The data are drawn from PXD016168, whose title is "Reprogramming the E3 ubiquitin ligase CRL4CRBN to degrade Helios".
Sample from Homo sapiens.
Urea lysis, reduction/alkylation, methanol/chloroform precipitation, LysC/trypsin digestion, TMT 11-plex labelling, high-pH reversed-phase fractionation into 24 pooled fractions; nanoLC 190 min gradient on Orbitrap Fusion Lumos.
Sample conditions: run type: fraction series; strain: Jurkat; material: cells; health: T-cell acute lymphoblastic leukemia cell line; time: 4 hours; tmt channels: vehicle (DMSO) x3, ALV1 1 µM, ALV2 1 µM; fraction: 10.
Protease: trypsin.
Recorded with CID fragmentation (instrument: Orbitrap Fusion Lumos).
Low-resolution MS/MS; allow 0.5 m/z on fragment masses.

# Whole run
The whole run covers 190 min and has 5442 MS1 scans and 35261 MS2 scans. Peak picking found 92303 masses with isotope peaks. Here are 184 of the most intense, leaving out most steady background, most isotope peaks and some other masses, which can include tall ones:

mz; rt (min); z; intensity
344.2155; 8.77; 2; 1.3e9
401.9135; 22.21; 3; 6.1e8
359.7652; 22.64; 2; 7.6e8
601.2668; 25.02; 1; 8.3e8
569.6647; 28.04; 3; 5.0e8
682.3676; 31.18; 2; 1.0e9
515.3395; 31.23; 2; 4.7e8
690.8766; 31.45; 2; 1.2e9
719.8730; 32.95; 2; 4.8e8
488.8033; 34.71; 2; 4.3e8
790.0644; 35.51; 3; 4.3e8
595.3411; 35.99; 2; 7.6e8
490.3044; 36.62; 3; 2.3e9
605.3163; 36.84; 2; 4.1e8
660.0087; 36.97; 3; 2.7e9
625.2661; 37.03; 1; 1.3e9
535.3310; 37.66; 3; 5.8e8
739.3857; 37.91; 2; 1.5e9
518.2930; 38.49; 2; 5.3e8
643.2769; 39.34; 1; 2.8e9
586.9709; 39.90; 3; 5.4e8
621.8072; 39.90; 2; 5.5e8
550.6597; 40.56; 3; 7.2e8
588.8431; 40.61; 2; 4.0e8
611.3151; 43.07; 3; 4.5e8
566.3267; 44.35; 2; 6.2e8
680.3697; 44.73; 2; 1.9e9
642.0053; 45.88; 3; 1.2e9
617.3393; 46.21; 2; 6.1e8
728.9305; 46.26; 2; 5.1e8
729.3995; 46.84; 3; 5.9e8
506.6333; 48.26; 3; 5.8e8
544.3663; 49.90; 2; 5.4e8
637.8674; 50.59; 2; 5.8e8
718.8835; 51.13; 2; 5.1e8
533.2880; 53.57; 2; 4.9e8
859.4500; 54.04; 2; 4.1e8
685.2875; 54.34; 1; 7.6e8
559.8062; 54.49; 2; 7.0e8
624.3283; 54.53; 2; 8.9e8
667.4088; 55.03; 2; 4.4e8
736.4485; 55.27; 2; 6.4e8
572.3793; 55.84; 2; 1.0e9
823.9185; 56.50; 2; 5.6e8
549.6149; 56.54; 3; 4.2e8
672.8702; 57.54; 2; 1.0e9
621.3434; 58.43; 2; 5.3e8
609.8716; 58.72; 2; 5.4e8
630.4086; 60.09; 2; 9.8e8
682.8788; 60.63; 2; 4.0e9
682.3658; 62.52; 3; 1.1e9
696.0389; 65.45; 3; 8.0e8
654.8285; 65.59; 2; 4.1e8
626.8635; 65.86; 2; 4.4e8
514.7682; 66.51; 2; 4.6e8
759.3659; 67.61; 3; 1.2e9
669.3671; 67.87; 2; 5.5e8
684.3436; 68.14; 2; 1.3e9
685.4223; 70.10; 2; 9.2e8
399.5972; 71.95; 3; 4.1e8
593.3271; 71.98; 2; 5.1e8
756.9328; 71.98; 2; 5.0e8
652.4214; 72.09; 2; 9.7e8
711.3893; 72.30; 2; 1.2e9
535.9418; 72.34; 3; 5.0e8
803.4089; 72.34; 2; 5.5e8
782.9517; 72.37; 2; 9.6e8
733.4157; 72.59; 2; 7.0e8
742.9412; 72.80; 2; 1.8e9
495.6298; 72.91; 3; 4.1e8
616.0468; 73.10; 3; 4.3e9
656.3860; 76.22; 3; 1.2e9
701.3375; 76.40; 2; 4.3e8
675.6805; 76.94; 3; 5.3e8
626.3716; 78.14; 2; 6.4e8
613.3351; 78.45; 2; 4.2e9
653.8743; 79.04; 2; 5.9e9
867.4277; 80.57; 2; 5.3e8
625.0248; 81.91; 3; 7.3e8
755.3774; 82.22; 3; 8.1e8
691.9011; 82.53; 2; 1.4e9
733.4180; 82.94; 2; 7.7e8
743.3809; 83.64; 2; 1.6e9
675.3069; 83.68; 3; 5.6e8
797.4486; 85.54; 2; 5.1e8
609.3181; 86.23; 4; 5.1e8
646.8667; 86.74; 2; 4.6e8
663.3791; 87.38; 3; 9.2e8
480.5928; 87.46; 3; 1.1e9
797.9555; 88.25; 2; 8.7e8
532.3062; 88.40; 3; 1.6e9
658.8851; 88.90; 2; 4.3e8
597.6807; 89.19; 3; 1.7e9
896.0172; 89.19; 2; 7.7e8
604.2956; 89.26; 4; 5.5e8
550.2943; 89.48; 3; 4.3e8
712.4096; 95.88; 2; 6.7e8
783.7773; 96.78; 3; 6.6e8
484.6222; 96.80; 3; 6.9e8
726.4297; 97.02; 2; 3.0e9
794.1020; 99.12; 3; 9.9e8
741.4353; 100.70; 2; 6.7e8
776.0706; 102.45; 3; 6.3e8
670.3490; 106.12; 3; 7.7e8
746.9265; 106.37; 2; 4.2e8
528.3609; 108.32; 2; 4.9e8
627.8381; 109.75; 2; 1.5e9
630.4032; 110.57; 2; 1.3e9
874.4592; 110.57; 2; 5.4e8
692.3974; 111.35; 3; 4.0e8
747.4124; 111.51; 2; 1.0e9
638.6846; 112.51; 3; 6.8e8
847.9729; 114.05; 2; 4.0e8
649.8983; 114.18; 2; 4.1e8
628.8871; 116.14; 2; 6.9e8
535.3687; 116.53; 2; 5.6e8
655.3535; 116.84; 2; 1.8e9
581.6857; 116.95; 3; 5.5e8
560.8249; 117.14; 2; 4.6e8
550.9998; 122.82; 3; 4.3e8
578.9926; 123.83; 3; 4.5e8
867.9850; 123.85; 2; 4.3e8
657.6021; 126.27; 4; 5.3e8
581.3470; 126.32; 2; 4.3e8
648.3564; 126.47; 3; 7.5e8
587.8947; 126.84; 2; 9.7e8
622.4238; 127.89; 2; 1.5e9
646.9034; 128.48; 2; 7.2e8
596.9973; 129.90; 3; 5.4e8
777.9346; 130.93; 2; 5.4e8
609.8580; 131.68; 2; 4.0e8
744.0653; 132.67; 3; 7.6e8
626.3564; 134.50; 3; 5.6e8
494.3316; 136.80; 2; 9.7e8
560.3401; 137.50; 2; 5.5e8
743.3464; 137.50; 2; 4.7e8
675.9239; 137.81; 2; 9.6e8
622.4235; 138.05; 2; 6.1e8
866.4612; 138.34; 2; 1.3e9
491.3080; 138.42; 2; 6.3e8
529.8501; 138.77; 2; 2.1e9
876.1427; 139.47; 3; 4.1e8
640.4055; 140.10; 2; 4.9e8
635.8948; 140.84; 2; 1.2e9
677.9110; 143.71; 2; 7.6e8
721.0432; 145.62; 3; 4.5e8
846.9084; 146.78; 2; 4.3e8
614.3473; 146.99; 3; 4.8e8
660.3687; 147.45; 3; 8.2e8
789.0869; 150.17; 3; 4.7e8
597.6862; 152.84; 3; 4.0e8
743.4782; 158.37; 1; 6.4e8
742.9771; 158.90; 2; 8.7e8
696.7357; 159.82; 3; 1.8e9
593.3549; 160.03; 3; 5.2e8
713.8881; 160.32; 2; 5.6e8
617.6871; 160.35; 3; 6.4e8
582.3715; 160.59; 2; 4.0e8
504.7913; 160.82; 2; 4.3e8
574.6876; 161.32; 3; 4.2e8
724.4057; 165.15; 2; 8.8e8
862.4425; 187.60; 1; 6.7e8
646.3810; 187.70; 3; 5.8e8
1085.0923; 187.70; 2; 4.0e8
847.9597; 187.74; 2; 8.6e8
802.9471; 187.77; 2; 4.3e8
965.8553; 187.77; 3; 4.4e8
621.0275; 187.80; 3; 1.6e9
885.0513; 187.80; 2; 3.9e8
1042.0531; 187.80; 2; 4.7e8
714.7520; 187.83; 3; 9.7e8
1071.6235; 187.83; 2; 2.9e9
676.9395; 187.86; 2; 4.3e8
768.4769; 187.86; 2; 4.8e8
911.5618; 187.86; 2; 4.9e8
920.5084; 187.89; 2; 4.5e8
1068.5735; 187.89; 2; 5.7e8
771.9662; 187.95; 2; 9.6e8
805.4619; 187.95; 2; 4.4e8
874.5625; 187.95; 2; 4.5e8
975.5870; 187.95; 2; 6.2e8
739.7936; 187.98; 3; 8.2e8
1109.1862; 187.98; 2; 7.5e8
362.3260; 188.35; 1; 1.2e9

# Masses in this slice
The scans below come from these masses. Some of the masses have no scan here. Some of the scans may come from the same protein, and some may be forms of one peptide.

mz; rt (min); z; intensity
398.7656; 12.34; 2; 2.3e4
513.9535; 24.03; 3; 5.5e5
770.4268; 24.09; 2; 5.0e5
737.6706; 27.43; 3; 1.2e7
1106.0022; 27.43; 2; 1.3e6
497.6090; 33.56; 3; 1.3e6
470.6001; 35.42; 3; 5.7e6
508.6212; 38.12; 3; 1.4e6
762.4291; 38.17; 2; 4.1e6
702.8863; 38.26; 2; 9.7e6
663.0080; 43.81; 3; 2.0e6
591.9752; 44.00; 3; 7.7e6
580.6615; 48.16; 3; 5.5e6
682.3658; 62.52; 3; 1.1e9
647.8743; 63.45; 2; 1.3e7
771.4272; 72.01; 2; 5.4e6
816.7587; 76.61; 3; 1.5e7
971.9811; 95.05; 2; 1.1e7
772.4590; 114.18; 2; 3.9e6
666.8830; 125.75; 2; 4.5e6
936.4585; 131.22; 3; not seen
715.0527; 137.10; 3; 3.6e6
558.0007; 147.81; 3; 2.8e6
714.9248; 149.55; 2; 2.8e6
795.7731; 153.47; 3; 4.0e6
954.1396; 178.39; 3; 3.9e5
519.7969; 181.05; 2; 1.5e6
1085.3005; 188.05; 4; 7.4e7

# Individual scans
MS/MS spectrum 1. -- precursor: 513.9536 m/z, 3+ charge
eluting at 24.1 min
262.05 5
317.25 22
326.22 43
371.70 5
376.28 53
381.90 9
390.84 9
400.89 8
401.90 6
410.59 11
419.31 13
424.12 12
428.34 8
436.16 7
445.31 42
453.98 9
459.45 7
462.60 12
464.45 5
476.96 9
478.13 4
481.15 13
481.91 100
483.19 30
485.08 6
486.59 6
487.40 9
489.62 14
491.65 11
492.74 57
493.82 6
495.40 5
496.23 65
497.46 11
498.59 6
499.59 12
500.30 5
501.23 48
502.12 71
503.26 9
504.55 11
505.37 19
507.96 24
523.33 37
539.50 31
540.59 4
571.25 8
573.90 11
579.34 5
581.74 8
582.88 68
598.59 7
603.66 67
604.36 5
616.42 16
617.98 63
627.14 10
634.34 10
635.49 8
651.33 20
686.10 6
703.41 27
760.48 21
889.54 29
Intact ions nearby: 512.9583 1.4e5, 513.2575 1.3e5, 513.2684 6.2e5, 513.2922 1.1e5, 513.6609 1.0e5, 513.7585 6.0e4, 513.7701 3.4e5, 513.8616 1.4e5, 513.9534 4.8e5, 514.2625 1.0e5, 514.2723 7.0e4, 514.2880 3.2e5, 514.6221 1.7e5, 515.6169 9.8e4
Annotated peaks: 376.28 (y1), 523.33 (y2), 651.33 (y3), 326.22 (y3(2+)), 390.84 (y4(2+)), 419.31 (y5(2+)), 462.60 (y6(2+)), 428.34 (b2), 616.42 (b4), 703.41 (b5), 760.48 (b6), 889.54 (b7), 445.31 (b7(2+)), 582.88 (b9(2+)), 634.34 (y3-17), 371.70 (b6-18(2+)), 500.30 (b8-18(2+)), 573.90 (b9-18(2+)), 487.40 (a3), 507.96 (precursor-18(3+))
Leading candidate: [+229.1629]-VVSTSGEQM[+15.9949]K[+229.1629]
Estimated confidence: almost certain, 99%
Not ruled out: none in contention

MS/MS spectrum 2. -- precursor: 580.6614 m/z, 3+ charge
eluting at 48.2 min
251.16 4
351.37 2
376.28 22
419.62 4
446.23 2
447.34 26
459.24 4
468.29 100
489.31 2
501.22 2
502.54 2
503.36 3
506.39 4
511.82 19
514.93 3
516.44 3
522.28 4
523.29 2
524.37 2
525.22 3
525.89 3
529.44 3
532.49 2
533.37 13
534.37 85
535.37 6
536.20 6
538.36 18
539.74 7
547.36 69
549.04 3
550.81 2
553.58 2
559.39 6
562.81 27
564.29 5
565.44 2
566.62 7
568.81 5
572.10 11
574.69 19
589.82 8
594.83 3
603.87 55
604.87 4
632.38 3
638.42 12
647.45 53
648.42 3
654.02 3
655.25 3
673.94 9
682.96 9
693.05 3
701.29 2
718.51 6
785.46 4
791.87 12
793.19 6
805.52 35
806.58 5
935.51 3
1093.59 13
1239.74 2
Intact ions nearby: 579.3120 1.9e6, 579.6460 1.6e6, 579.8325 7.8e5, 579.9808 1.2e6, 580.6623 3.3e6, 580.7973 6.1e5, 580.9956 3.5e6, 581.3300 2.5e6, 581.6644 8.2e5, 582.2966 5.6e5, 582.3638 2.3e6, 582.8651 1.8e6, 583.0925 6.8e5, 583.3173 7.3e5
Annotated peaks: 376.28 (y1), 447.34 (y2), 534.37 (y3), 647.45 (y4), 718.51 (y5), 805.52 (y6), 1239.74 (y10), 501.22 (b2), 251.16 (b2(2+)), 935.51 (b6), 468.29 (b6(2+)), 1093.59 (b8), 547.36 (b8(2+)), 603.87 (b9(2+)), 682.96 (b11(2+)), 516.44 (y3-18), 538.36 (b8-18(2+)), 638.42 (b10-18(2+)), 673.94 (b11-18(2+)), 574.69 (precursor-18(3+)), 535.37 (y3 iso1), 648.42 (y4 iso1), 806.58 (y6 iso1)
Leading candidate: [+229.1629]-RDAFTDSAISAK[+229.1629]
Estimated confidence: almost certain, 99%
Not ruled out: none in contention

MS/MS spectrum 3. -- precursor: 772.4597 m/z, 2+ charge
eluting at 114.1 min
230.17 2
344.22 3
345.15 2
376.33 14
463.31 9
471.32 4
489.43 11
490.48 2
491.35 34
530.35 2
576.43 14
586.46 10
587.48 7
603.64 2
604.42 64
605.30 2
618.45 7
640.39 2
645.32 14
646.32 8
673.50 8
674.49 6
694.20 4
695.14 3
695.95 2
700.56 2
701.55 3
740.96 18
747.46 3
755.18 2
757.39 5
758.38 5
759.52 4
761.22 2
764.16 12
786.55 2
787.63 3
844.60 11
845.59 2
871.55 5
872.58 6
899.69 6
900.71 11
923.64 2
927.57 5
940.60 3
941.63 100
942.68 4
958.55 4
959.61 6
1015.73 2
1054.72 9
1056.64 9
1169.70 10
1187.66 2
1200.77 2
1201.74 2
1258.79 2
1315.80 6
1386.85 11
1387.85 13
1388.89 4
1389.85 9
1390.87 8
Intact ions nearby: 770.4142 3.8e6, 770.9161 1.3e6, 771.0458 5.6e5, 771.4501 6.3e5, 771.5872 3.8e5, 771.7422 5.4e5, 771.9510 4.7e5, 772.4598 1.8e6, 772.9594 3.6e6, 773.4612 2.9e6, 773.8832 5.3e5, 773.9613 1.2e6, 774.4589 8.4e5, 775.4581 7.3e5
Annotated peaks: 376.33 (y1), 489.43 (y2), 586.46 (y3), 673.50 (y4), 786.55 (y5), 899.69 (y6), 530.35 (b3), 645.32 (b4), 871.55 (b6), 958.55 (b7), 471.32 (y2-18), 940.60 (b7-18), 490.48 (y2 iso1)
Leading candidate: [+229.1629]-DNADLLSPLK[+229.1629]
Estimated confidence: almost certain, 99%
Not ruled out: none in contention

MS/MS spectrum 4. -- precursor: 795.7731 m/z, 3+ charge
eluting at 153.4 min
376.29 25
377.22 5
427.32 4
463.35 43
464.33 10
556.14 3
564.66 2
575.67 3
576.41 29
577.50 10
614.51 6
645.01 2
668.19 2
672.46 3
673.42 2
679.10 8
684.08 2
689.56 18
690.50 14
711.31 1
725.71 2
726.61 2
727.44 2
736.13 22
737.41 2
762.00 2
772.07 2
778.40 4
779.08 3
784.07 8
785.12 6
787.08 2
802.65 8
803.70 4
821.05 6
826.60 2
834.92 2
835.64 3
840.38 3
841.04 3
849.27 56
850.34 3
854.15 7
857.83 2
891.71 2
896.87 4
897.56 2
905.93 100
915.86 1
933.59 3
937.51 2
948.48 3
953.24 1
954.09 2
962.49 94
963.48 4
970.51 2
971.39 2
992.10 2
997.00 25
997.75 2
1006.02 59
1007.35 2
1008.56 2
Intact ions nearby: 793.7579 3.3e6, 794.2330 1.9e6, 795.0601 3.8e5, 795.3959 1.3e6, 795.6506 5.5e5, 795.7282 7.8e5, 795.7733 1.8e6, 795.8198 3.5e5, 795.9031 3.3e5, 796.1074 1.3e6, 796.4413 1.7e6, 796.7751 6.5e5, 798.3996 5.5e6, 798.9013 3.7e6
Annotated peaks: 376.29 (y1), 463.35 (y2), 576.41 (y3), 689.56 (y4), 802.65 (y5), 614.51 (b10(2+)), 736.13 (b12(2+)), 849.27 (b14(2+)), 905.93 (b15(2+)), 962.49 (b16(2+)), 672.46 (y4-17), 997.00 (b17-17(2+) or b17-18(2+)), 377.22 (y1 iso1), 464.33 (y2 iso1), 577.50 (y3 iso1), 803.70 (y5 iso1)
Leading candidate: [+229.1629]-SN[+0.9840]HSAQDSAVENLLLLSK[+229.1629]
Estimated confidence: more likely than not, 80%
Not ruled out: [+229.1629]-SNHSAQ[+0.9840]DSAVENLLLLSK[+229.1629] [less likely, 15%]

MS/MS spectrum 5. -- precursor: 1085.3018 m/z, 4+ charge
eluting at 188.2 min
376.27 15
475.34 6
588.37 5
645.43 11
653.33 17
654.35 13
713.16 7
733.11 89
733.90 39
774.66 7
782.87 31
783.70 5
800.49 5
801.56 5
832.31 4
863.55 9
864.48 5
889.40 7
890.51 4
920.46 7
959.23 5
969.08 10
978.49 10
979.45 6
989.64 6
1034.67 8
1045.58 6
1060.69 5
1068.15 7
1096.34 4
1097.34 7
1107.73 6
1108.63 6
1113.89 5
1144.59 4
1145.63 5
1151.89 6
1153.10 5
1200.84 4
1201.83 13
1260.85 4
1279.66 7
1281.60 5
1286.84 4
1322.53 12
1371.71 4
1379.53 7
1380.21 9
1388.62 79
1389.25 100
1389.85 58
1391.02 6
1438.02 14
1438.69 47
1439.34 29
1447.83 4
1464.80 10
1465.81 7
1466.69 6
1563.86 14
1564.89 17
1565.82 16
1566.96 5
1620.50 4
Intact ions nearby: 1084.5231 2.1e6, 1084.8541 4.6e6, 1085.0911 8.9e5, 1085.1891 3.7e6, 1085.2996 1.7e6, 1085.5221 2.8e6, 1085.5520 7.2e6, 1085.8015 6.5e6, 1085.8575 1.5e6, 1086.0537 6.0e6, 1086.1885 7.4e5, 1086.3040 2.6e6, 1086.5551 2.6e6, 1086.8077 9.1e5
Annotated peaks: 376.27 (y1), 475.34 (y2), 588.37 (y3), 645.43 (y4), 889.40 (y6), 1388.62 (y23(2+)), 1438.02 (y24(2+)), 653.33 (b3), 863.55 (b5), 978.49 (b6), 1464.80 (b11), 733.11 (b11(2+)), 1563.86 (b12), 782.87 (b12(2+)), 1260.85 (b21(2+)), 1389.25 (b23(2+)), 1380.21 (b23-18(2+)), 864.48 (b5 iso1), 890.51 (y6 iso1), 979.45 (b6 iso1), 1465.81 (b11 iso1)
Leading candidate: [+229.1629]-EFFPLDESGNVVPSDTNILDTWAAMEELVDEGLVK[+229.1629]
Estimated confidence: highly likely, 90%
Not ruled out: none in contention

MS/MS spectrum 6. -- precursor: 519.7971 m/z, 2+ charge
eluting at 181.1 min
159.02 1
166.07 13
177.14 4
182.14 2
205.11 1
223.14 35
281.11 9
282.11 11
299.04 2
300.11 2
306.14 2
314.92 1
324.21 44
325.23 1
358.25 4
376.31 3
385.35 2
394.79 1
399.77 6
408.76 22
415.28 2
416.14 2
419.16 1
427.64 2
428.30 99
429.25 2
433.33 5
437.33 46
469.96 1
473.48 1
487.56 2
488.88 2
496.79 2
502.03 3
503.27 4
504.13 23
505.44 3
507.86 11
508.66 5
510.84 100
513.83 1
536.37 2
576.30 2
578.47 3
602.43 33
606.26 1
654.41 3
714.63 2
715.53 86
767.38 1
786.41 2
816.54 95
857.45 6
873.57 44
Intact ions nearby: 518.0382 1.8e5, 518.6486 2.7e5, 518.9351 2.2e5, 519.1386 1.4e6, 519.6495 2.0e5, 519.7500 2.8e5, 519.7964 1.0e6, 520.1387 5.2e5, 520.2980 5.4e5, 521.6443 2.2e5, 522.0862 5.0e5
Annotated peaks: 166.07 (y1), 223.14 (y2), 324.21 (y3), 437.33 (y4), 536.37 (y5), 503.27 (b2), 602.43 (b3), 715.53 (b4), 816.54 (b5), 873.57 (b6), 510.84 (precursor-18(2+))
Leading candidate: [+229.1629]-C[+57.0215]LVLTGF
Estimated confidence: almost certain, 99%
Not ruled out: none in contention

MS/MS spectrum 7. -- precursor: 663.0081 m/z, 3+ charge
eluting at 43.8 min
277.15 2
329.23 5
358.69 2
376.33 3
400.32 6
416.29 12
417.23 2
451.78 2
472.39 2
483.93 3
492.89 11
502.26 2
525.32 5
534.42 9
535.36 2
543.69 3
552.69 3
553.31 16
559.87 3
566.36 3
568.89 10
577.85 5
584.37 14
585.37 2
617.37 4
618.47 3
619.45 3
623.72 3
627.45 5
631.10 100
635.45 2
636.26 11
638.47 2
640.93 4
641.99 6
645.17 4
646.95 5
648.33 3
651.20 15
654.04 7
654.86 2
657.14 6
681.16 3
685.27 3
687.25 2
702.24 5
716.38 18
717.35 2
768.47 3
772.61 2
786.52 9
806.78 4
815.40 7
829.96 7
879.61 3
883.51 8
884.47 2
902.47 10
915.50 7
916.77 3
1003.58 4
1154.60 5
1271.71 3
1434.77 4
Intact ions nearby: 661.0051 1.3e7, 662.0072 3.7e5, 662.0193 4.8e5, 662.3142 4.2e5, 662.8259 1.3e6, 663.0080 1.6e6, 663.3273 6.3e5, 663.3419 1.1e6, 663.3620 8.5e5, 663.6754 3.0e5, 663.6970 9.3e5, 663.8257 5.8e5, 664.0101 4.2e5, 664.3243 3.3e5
Annotated peaks: 329.23 (y3), 416.29 (y4), 553.31 (y5), 277.15 (y5(2+)), 716.38 (y6), 358.69 (y6(2+)), 815.40 (y7), 902.47 (y8), 451.78 (y8(2+)), 1003.58 (y9), 654.04 (y12(2+)), 400.32 (b2), 584.37 (b4), 768.47 (b6), 883.51 (b7), 492.89 (b8(2+)), 1271.71 (b11), 636.26 (b11(2+)), 1434.77 (b12), 786.52 (b13(2+)), 829.96 (b14(2+)), 566.36 (b4-18), 483.93 (b8-18(2+)), 534.42 (b9-18(2+)), 1154.60 (b10-18), 577.85 (b10-18(2+)), 627.45 (b11-18(2+)), 417.23 (y4 iso1), 585.37 (b4 iso1), 717.35 (y6 iso1)
Leading candidate: [+229.1629]-GLPSPSDTTSVYHSPGR
Estimated confidence: almost certain, 99%
Not ruled out: none in contention

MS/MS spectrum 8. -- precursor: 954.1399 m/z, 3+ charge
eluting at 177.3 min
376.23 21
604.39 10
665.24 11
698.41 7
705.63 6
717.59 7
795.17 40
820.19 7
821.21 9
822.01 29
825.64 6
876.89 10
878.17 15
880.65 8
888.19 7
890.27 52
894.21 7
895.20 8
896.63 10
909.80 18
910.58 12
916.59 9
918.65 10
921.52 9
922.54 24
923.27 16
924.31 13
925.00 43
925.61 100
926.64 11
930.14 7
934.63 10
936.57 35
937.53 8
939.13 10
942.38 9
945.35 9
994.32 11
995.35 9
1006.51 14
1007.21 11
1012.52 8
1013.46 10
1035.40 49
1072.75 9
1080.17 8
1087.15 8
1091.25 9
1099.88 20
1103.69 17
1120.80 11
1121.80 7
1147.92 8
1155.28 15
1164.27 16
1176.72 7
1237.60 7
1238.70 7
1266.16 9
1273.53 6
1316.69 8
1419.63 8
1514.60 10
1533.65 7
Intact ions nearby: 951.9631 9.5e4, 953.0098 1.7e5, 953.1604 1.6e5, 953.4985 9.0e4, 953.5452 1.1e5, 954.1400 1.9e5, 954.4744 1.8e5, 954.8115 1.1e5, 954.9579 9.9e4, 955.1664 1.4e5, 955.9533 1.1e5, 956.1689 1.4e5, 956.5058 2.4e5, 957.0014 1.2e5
Annotated peaks: 376.23 (y1), 604.39 (y3), 717.59 (y4), 880.65 (y5), 795.17 (y11(2+)), 876.89 (y12(2+)), 925.00 (y13(2+)), 1006.51 (y14(2+)), 1035.40 (y15(2+)), 1099.88 (y16(2+)), 1237.60 (y18(2+)), 878.17 (y20(3+)), 1012.52 (b9), 934.63 (b16(2+)), 1072.75 (b18(2+)), 994.32 (b9-18), 1514.60 (b13-18), 1176.72 (b20-18(2+))
Leading candidate: NDTGFQEGYPYPYPHTLYLLDK[+229.1629]
Estimated confidence: almost certain, 99%
Not ruled out: none in contention

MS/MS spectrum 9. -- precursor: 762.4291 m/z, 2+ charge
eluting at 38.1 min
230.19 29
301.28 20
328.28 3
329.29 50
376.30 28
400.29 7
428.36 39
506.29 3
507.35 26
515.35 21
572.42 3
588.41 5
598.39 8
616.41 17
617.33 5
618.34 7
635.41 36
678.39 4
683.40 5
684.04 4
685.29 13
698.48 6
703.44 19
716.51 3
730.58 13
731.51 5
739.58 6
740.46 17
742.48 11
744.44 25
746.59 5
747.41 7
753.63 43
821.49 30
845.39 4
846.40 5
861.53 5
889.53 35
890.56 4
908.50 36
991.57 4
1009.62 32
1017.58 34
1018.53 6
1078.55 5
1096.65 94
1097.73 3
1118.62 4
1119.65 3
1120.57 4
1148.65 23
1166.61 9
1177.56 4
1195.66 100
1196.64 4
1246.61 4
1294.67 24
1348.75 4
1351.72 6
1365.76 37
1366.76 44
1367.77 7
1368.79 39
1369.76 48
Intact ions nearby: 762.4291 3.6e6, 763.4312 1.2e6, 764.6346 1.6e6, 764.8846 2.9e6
Compared with scan 1, the neutral mass is about 16.00 Da lighter. Recurring here: scan 1's b2, b4, b5, b7 and y1. Shifted by that mass: scan 1's y2 to 507.35, y3 to 635.41.
Annotated peaks: 376.30 (y1), 507.35 (y2), 635.41 (y3), 821.49 (y5), 908.50 (y6), 1009.62 (y7), 1096.65 (y8), 1195.66 (y9), 329.29 (b1), 428.36 (b2), 515.35 (b3), 616.41 (b4), 703.44 (b5), 889.53 (b7), 1017.58 (b8), 1148.65 (b9), 618.34 (y3-17), 746.59 (y4-18), 747.41 (y4-17), 991.57 (y7-18), 1078.55 (y8-18), 1177.56 (y9-18), 742.48 (b6-18), 301.28 (a1), 400.29 (a2), 588.41 (a4), 861.53 (a7), 1120.57 (a9), 753.63 (precursor-18(2+)), 1018.53 (b8 iso1), 1097.73 (y8 iso1), 1196.64 (y9 iso1)
Leading candidate: [+229.1629]-VVSTSGEQMK[+229.1629]
Estimated confidence: almost certain, 99%
Not ruled out: none in contention

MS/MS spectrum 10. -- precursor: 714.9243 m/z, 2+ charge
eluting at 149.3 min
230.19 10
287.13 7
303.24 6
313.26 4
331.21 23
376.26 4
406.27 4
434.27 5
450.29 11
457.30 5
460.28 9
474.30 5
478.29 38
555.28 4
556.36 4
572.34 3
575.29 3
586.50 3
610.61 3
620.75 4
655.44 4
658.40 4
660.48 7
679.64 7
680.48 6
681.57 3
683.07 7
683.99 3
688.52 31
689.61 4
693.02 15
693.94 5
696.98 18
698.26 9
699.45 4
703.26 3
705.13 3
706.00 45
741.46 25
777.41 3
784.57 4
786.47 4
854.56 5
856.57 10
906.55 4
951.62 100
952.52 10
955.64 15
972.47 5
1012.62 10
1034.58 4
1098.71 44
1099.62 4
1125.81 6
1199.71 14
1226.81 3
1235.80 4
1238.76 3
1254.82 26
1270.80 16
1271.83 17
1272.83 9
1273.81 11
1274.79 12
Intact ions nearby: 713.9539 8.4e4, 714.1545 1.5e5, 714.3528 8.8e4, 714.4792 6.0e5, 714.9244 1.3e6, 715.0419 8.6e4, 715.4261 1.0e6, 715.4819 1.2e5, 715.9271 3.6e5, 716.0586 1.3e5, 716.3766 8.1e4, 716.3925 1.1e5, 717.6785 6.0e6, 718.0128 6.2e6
Annotated peaks: 474.30 (y4), 741.46 (y7), 854.56 (y8), 951.62 (y9), 1098.71 (y10), 331.21 (b1), 478.29 (b2), 575.29 (b3), 688.52 (b4), 856.57 (b6), 955.64 (b7), 1012.62 (b8), 1125.81 (b9), 1254.82 (b10), 457.30 (y4-17), 555.28 (y5-18), 460.28 (b2-18), 303.24 (a1), 450.29 (a2), 660.48 (a4), 1226.81 (a10), 706.00 (precursor-18(2+)), 689.61 (b4 iso1), 952.52 (y9 iso1), 1099.62 (y10 iso1)
Leading candidate: [+229.1629]-TFPLPAVGLER
Estimated confidence: almost certain, 99%
Not ruled out: none in contention

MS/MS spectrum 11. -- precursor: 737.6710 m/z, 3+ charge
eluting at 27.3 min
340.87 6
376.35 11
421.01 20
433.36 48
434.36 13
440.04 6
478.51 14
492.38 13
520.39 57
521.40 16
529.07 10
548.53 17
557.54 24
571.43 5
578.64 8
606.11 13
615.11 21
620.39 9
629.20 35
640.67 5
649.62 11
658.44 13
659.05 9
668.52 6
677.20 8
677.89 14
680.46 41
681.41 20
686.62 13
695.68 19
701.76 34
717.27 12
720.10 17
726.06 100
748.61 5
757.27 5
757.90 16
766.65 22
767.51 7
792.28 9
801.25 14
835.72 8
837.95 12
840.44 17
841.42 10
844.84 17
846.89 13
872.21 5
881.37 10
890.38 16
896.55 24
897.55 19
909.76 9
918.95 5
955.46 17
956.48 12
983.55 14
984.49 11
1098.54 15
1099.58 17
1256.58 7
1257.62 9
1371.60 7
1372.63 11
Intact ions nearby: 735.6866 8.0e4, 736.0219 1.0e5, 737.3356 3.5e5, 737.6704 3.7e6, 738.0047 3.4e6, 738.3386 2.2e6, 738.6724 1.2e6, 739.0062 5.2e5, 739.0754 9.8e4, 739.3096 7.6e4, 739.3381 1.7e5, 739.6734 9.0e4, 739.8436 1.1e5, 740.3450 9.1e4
Annotated peaks: 376.35 (y1), 433.36 (y2), 520.39 (y3), 840.44 (y5), 955.46 (y6), 478.51 (y6(2+)), 557.54 (y8(2+)), 615.11 (y9(2+)), 658.44 (y10(2+)), 492.38 (b2), 767.51 (b5), 896.55 (b6), 983.55 (b7), 1098.54 (b8), 578.64 (b9(2+)), 1256.58 (b10), 629.20 (b10(2+)), 1371.60 (b11), 686.62 (b11(2+)), 680.46 (y4 or b4), 766.65 (y12(2+) or b12(2+)), 434.36 (y2 iso1), 521.40 (y3 iso1), 841.42 (y5 iso1), 956.48 (y6 iso1), 984.49 (b7 iso1)
Leading candidate: [+229.1629]-YVSTSESDGTDC[+57.0215]C[+57.0215]SGK[+229.1629]
Estimated confidence: almost certain, 99%
Not ruled out: none in contention

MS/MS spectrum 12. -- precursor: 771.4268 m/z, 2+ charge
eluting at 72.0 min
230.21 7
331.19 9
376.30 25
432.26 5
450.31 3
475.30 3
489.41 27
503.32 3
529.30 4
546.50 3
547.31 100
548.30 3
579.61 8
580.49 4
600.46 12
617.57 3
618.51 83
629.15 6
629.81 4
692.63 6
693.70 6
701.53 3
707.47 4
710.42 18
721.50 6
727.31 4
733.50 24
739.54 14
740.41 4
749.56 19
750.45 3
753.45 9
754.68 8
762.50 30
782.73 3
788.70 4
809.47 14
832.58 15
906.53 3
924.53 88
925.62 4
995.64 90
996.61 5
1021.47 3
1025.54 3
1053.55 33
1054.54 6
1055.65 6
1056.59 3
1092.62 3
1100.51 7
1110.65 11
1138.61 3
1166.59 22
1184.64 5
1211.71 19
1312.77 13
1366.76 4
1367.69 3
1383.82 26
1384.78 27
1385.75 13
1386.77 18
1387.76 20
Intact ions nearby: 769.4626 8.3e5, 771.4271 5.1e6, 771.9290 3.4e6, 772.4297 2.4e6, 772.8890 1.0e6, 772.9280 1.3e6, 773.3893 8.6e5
Annotated peaks: 376.30 (y1), 489.41 (y2), 618.51 (y3), 733.50 (y4), 832.58 (y5), 995.64 (y6), 1110.65 (y7), 1211.71 (y8), 331.19 (b1), 432.26 (b2), 547.31 (b3), 710.42 (b4), 809.47 (b5), 924.53 (b6), 1053.55 (b7), 1166.59 (b8), 600.46 (y3-18), 1092.62 (y7-18), 529.30 (b3-18), 906.53 (b6-18), 1025.54 (a7), 1138.61 (a8), 762.50 (precursor-18(2+)), 548.30 (b3 iso1), 925.62 (b6 iso1), 996.61 (y6 iso1), 1054.54 (b7 iso1)
Leading candidate: [+229.1629]-TTDYVDEIK[+229.1629]
Estimated confidence: almost certain, 99%
Not ruled out: none in contention

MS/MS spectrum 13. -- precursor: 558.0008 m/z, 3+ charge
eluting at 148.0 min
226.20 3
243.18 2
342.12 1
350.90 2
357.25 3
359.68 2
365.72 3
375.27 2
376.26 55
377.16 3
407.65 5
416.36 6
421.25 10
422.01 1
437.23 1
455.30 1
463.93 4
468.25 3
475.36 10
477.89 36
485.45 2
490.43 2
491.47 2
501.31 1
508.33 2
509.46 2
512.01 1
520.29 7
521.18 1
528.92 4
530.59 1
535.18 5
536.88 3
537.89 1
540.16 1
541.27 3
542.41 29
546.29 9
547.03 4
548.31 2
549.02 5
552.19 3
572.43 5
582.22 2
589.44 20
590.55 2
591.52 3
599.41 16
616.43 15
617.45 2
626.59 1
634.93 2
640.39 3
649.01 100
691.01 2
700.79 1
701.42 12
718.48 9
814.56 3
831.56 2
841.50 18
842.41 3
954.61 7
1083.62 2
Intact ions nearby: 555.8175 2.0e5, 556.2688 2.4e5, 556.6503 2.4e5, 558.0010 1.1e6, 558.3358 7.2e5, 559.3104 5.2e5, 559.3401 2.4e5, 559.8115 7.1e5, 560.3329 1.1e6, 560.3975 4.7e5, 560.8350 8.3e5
Annotated peaks: 376.26 (y1), 475.36 (y2), 589.44 (y3), 718.48 (y4), 831.56 (y5), 416.36 (y5(2+)), 528.92 (y7(2+)), 616.43 (b3), 841.50 (b5), 421.25 (b5(2+)), 954.61 (b6), 477.89 (b6(2+)), 1083.62 (b7), 542.41 (b7(2+)), 599.41 (b8(2+)), 649.01 (b9(2+)), 572.43 (y3-17), 701.42 (y4-17), 814.56 (y5-17), 377.16 (y1 iso1), 590.55 (y3 iso1), 617.45 (b3 iso1), 842.41 (b5 iso1)
Leading candidate: [+229.1629]-LC[+57.0215]LPQIENVK[+229.1629]
Estimated confidence: almost certain, 99%
Not ruled out: none in contention

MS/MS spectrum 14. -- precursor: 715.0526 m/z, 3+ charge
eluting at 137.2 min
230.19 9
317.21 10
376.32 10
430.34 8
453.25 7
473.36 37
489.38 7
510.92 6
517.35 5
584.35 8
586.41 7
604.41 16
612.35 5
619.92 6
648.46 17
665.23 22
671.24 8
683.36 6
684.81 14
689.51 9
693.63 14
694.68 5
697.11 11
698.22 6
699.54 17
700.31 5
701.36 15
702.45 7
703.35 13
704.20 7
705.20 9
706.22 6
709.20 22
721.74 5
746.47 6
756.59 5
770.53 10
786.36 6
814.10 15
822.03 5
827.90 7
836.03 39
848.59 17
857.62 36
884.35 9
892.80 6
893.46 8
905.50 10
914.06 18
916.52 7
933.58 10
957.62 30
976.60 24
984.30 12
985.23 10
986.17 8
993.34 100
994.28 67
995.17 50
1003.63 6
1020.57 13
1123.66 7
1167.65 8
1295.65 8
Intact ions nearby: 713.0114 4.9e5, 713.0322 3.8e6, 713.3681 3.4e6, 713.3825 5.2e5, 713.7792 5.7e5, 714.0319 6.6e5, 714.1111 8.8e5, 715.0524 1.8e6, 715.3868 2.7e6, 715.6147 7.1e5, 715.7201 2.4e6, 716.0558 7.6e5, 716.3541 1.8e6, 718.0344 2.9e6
Annotated peaks: 376.32 (y1), 473.36 (y2), 933.58 (y6), 1020.57 (y7), 510.92 (y7(2+)), 1167.65 (y8), 584.35 (y8(2+)), 619.92 (y9(2+)), 1295.65 (y10), 648.46 (y10(2+)), 770.53 (y12(2+)), 814.10 (y13(2+)), 857.62 (y14(2+)), 914.06 (y15(2+)), 317.21 (b1), 430.34 (b2), 517.35 (b3), 604.41 (b4), 905.50 (b7), 976.60 (b8), 1123.66 (b9), 836.03 (b14(2+)), 884.35 (b15(2+)), 612.35 (y3-17), 916.52 (y6-17), 1003.63 (y7-17), 586.41 (b4-18), 699.54 (b5-18), 489.38 (a3), 689.51 (a5), 848.59 (b6 or y14-18(2+)), 709.20 (precursor-18(3+))
Leading candidate: [+229.1629]-SISSLMGAFSGSC[+57.0215]RPK[+229.1629]
Estimated confidence: almost certain, 99%
Not ruled out: none in contention

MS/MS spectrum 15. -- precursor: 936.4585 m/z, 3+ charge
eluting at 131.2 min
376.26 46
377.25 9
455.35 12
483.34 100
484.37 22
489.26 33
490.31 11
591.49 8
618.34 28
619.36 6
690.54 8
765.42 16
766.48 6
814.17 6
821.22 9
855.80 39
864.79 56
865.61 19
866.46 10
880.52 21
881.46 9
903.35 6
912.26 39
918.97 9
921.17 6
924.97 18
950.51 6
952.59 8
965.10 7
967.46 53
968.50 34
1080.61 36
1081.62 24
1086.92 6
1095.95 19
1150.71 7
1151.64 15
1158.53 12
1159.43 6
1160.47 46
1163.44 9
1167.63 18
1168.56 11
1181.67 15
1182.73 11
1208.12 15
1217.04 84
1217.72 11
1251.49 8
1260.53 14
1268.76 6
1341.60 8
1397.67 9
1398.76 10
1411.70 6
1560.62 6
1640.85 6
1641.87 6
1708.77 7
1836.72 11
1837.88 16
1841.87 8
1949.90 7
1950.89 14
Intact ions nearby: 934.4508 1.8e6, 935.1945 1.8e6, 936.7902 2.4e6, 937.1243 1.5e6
Annotated peaks: 376.26 (y3), 489.26 (y4), 618.34 (y5), 765.42 (y6), 880.52 (y7), 967.46 (y8), 1167.63 (y10), 814.17 (y14(2+)), 1163.44 (y21(2+)), 483.34 (b3), 952.59 (b8), 1181.67 (b10), 591.49 (b10(2+)), 1268.76 (b11), 1397.67 (b12), 1640.85 (b14), 821.22 (b14(2+)), 921.17 (b16(2+)), 1095.95 (b19(2+)), 1160.47 (b20(2+)), 1217.04 (b21(2+)), 950.51 (y8-17), 1150.71 (y10-17), 1837.88 (y16-18), 690.54 (b12-18(2+)), 912.26 (b16-18(2+)), 455.35 (a3), 864.79 (b15(2+) or y15(2+)), 1080.61 (y9 or b9), 377.25 (y3 iso1), 484.37 (b3 iso1), 490.31 (y4 iso1), 766.48 (y6 iso1), 881.46 (y7 iso1), 968.50 (y8 iso1), 1168.56 (y10 iso1), 1182.73 (b10 iso1), 1398.76 (b12 iso1), 1641.87 (b14 iso1)
Leading candidate: [+229.1629]-GPVPGDLSQTSEDQSLSDFEISNR
Estimated confidence: almost certain, 99%
Not ruled out: none in contention

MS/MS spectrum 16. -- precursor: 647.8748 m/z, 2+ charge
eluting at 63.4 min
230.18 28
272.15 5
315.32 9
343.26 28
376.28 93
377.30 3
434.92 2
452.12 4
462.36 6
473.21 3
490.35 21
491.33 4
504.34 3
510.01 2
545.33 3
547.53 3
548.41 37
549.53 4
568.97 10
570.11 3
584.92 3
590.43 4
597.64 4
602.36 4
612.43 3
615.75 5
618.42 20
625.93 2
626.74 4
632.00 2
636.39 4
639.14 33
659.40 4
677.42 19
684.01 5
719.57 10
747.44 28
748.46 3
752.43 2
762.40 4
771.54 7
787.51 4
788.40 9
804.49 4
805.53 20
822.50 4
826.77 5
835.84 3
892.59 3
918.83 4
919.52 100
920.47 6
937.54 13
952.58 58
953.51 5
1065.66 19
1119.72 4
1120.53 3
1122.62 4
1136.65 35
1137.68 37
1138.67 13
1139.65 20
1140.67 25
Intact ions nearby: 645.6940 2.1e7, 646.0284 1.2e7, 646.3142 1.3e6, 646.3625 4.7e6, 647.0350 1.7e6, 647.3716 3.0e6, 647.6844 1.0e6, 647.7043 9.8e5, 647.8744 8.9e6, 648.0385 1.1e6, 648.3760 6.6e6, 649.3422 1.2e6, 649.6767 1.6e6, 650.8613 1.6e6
Annotated peaks: 376.28 (y1), 491.33 (y2), 548.41 (y3), 677.42 (y4), 805.53 (y5), 952.58 (y6), 343.26 (b1), 490.35 (b2), 618.42 (b3), 747.44 (b4), 804.49 (b5), 919.52 (b6), 659.40 (y4-18), 788.40 (y5-17), 315.32 (a1), 462.36 (a2), 590.43 (a3), 639.14 (precursor-18(2+)), 377.30 (y1 iso1), 549.53 (y3 iso1), 748.46 (b4 iso1), 920.47 (b6 iso1), 953.51 (y6 iso1)
Leading candidate: [+229.1629]-LFQEGDK[+229.1629]
Estimated confidence: almost certain, 99%
Not ruled out: none in contention

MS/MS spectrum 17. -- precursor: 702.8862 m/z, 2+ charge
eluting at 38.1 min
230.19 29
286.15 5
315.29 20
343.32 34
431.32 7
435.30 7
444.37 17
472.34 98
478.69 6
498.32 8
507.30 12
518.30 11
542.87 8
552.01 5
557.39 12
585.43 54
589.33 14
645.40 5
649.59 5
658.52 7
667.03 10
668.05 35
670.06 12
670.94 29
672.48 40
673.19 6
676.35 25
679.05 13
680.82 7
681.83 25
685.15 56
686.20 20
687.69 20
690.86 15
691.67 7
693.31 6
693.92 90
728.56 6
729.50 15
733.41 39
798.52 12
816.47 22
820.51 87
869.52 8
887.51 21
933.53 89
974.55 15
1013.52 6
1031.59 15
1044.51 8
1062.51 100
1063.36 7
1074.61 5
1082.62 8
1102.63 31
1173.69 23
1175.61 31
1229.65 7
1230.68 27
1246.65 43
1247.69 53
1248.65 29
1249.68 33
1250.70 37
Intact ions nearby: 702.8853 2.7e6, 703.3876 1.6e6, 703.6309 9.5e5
Annotated peaks: 431.32 (y5), 518.30 (y6), 589.33 (y7), 676.35 (y8), 733.41 (y9), 820.51 (y10), 933.53 (y11), 1062.51 (y12), 343.32 (b1), 472.34 (b2), 585.43 (b3), 672.48 (b4), 729.50 (b5), 816.47 (b6), 887.51 (b7), 974.55 (b8), 1031.59 (b9), 1102.63 (b10), 1173.69 (b11), 1230.68 (b12), 658.52 (y8-18), 1044.51 (y12-18), 798.52 (b6-18), 869.52 (b7-18), 1013.52 (b9-18), 315.29 (a1), 444.37 (a2), 557.39 (a3), 1074.61 (a10), 693.92 (precursor-18(2+)), 1063.36 (y12 iso1)
Leading candidate: [+229.1629]-LELSGSASGAAGR
Estimated confidence: almost certain, 99%
Not ruled out: none in contention

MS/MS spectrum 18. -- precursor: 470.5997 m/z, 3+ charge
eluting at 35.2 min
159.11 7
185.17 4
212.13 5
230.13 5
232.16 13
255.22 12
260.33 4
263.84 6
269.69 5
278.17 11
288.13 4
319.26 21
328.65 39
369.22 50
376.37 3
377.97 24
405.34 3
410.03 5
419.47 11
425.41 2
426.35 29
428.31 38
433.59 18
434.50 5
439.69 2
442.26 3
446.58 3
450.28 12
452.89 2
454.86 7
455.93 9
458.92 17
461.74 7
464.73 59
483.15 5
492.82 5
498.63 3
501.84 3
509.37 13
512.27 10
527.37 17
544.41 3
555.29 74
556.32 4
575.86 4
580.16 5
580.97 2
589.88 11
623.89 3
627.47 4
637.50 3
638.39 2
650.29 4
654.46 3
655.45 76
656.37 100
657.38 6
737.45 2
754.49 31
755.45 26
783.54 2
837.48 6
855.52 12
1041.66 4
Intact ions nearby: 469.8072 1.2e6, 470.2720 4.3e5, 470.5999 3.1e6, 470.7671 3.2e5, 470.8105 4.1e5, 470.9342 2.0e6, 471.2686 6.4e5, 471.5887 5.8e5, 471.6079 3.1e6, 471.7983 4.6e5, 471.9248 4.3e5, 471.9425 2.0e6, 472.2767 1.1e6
Annotated peaks: 232.16 (y2), 369.22 (y3), 185.17 (y3(2+)), 555.29 (y4), 278.17 (y4(2+)), 656.37 (y5), 328.65 (y5(2+)), 442.26 (y7(2+)), 492.82 (y8(2+)), 426.35 (b2), 527.37 (b3), 655.45 (b4), 754.49 (b5), 377.97 (b5(2+)), 855.52 (b6), 428.31 (b6(2+)), 1041.66 (b7), 589.88 (b8(2+)), 509.37 (b3-18), 637.50 (b4-18), 837.48 (b6-18), 419.47 (b6-18(2+)), 512.27 (b7-18(2+)), 627.47 (a4), 464.73 (precursor-18(3+)), 159.11 (W immonium), 556.32 (y4 iso1), 657.38 (y5 iso1)
Leading candidate: [+229.1629]-PVTQVTWHGR
Estimated confidence: almost certain, 99%
Not ruled out: none in contention

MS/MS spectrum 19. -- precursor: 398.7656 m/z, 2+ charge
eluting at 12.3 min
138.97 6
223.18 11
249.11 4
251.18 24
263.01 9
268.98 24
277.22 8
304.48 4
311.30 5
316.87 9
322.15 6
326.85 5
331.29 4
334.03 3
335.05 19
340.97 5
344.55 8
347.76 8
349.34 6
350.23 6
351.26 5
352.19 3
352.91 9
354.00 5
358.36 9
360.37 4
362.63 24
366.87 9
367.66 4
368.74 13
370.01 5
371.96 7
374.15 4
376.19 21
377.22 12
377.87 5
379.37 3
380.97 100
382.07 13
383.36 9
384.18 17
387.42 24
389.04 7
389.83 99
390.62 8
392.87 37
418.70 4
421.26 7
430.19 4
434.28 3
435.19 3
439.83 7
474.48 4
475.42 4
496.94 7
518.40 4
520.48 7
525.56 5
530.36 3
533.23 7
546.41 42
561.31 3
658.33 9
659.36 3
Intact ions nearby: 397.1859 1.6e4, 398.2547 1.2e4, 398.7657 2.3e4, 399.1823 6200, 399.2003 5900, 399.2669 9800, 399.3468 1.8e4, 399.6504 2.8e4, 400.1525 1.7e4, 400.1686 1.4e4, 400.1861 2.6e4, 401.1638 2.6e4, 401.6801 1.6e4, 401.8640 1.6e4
Annotated peaks: no ion series assigned
Leading candidate: unknown

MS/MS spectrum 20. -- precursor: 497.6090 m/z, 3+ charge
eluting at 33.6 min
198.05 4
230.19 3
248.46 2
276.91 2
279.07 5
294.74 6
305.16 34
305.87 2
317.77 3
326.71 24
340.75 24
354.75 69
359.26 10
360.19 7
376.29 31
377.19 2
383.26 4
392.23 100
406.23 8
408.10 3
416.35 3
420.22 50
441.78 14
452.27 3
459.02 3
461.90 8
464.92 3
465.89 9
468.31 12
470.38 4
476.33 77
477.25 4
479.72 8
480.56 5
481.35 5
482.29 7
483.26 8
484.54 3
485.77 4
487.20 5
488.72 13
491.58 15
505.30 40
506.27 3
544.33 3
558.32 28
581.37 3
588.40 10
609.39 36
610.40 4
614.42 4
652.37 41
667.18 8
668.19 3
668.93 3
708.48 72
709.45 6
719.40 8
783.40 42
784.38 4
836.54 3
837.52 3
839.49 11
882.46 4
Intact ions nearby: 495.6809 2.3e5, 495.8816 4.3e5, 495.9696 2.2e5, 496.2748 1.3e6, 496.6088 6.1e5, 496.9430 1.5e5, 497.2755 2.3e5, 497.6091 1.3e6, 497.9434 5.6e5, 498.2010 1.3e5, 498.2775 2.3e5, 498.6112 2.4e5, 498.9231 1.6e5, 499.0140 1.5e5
Annotated peaks: 376.29 (y1), 505.30 (y2), 652.37 (y3), 326.71 (y3(2+)), 783.40 (y4), 392.23 (y4(2+)), 882.46 (y5), 441.78 (y5(2+)), 359.26 (b1), 609.39 (b3), 305.16 (b3(2+)), 708.48 (b4), 354.75 (b4(2+)), 839.49 (b5), 420.22 (b5(2+)), 468.31 (a2), 581.37 (a3), 491.58 (precursor-18(3+)), 377.19 (y1 iso1), 506.27 (y2 iso1), 610.40 (b3 iso1), 709.45 (b4 iso1), 784.38 (y4 iso1)
Leading candidate: [+229.1629]-EHLVMM[+15.9949]EK[+229.1629]
Estimated confidence: almost certain, 99%
Not ruled out: none in contention

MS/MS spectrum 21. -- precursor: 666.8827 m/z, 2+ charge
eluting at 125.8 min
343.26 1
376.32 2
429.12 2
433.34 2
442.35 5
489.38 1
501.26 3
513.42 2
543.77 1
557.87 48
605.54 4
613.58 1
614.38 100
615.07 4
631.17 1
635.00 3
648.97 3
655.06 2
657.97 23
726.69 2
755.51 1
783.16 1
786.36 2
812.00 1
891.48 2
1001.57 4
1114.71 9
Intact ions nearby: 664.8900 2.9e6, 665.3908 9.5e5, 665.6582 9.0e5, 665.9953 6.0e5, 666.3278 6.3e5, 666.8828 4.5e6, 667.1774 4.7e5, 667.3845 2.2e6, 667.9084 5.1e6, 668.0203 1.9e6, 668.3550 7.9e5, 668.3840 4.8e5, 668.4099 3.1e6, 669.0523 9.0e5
Annotated peaks: 343.26 (b1), 442.35 (b2), 513.42 (b3), 1001.57 (b8), 1114.71 (b9), 657.97 (precursor-18(2+))
Leading candidate: [+229.1629]-LVAGSTDQLLS
Estimated confidence: almost certain, 99%
Not ruled out: none in contention

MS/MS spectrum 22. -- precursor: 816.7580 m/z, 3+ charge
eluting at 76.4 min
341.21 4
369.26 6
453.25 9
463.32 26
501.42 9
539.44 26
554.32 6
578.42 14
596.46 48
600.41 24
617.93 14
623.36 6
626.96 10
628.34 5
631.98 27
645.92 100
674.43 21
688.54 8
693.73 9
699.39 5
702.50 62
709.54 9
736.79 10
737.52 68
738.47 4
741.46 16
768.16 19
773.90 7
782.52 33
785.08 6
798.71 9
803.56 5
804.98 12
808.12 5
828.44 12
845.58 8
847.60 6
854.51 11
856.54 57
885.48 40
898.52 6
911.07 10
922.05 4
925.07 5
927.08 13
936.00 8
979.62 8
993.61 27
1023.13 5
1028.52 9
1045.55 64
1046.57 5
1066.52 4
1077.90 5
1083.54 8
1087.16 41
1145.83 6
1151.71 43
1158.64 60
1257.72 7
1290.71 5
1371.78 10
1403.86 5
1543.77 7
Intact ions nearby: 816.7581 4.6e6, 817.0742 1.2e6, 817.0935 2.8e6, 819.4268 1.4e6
Annotated peaks: 463.32 (y2), 578.42 (y3), 741.46 (y4), 828.44 (y5), 885.48 (y6), 1045.55 (y7), 1158.64 (y8), 1257.72 (y9), 1371.78 (y10), 1543.77 (y12), 808.12 (y13(2+)), 856.54 (y14(2+)), 925.07 (y15(2+)), 1066.52 (y18(2+)), 501.42 (b3), 600.41 (b4), 737.52 (b5), 369.26 (b5(2+)), 453.25 (b7(2+)), 539.44 (b9(2+)), 596.46 (b10(2+)), 1290.71 (b11), 645.92 (b11(2+)), 1403.86 (b12), 702.50 (b12(2+)), 782.52 (b13(2+)), 854.51 (b15(2+)), 936.00 (b16(2+)), 993.61 (b17(2+)), 847.60 (y14-18(2+)), 693.73 (b12-18(2+)), 845.58 (b15-18(2+)), 927.08 (b16-18(2+)), 709.54 (a5), 738.47 (b5 iso1), 1046.57 (y7 iso1)
Leading candidate: [+229.1629]-SLAVHPAGDNVIC[+57.0215]GSYDSK[+229.1629]
Estimated confidence: almost certain, 99%
Not ruled out: none in contention

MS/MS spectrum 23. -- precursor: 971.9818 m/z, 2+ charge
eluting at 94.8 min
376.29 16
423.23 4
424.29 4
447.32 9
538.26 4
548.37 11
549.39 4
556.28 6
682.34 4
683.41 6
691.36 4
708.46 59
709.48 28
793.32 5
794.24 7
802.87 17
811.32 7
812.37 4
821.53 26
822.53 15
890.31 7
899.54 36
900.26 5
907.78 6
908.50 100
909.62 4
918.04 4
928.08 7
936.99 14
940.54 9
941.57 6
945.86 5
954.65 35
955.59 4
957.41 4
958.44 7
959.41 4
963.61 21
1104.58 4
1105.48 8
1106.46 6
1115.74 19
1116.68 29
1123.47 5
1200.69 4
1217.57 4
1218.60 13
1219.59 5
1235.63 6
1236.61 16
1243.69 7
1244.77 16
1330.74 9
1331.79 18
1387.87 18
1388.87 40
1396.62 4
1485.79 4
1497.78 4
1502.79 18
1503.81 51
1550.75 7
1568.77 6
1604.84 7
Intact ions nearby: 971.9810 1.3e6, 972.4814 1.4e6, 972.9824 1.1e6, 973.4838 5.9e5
Annotated peaks: no ion series assigned
Leading candidate: no reliable match

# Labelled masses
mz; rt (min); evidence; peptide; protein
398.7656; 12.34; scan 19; no label; -
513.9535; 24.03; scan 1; [+229.1629]-VVSTSGEQM[+15.9949]K[+229.1629]; IKZF1
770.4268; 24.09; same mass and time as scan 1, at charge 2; [+229.1629]-VVSTSGEQM[+15.9949]K[+229.1629]; IKZF1
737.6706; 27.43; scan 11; [+229.1629]-YVSTSESDGTDC[+57.0215]C[+57.0215]SGK[+229.1629]; PDE3B
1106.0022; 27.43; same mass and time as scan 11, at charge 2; [+229.1629]-YVSTSESDGTDC[+57.0215]C[+57.0215]SGK[+229.1629]; PDE3B
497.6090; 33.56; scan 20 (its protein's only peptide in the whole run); [+229.1629]-EHLVMM[+15.9949]EK[+229.1629]; CLK3 (rests on one peptide)
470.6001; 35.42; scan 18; [+229.1629]-PVTQVTWHGR; BOP1
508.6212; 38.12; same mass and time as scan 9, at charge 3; [+229.1629]-VVSTSGEQMK[+229.1629]; IKZF1
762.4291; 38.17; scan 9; [+229.1629]-VVSTSGEQMK[+229.1629]; IKZF1
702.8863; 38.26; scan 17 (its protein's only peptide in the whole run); [+229.1629]-LELSGSASGAAGR; RCCD1 (rests on one peptide)
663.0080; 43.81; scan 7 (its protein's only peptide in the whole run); [+229.1629]-GLPSPSDTTSVYHSPGR; SREBF1 (rests on one peptide)
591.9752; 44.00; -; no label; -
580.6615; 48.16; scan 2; [+229.1629]-RDAFTDSAISAK[+229.1629]; ATXN2
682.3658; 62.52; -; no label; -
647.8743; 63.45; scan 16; [+229.1629]-LFQEGDK[+229.1629]; PDE3B
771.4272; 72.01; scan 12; [+229.1629]-TTDYVDEIK[+229.1629]; VAT1
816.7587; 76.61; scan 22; [+229.1629]-SLAVHPAGDNVIC[+57.0215]GSYDSK[+229.1629]; BOP1
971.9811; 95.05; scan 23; no label; -
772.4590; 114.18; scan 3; [+229.1629]-DNADLLSPLK[+229.1629]; SETD5
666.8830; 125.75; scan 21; [+229.1629]-LVAGSTDQLLS; BOP1
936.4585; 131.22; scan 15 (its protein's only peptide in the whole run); [+229.1629]-GPVPGDLSQTSEDQSLSDFEISNR; SNX29 (rests on one peptide)
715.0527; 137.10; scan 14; [+229.1629]-SISSLMGAFSGSC[+57.0215]RPK[+229.1629]; PDE3B
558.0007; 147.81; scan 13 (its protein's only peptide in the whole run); [+229.1629]-LC[+57.0215]LPQIENVK[+229.1629]; TNFRSF1A (rests on one peptide)
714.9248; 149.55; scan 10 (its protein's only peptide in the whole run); [+229.1629]-TFPLPAVGLER; MTNAP1 (rests on one peptide)
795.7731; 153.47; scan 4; [+229.1629]-SN[+0.9840]HSAQDSAVENLLLLSK[+229.1629] (site uncertain); IKZF1
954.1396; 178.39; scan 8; NDTGFQEGYPYPYPHTLYLLDK[+229.1629]; MRPL37
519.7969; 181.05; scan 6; [+229.1629]-C[+57.0215]LVLTGF; VAT1
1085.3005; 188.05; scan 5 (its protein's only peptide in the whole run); [+229.1629]-EFFPLDESGNVVPSDTNILDTWAAMEELVDEGLVK[+229.1629]; AKR1B1 (rests on one peptide)

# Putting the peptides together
- Scans 1, 4 and 9: 2 peptides of DNA-binding protein Ikaros (IKZF1, Q13422). These scans cover residues 361-378 and 451-460 of its 519 residues.
- Scans 6 and 12: 2 peptides of Synaptic vesicle membrane protein VAT-1 homolog (VAT1, Q99536). These scans cover residues 50-56 and 242-250 of its 393 residues.
- Scans 11, 14 and 16: 3 peptides of cGMP-inhibited 3',5'-cyclic phosphodiesterase 3B (PDE3B, Q13370). These scans cover residues 382-397, 586-601 and 633-639 of its 1112 residues.
- Scans 18, 21 and 22: 3 peptides of Ribosome biogenesis protein BOP1 (BOP1, Q14137). These scans cover residues 490-500, 536-545 and 625-643 of its 746 residues.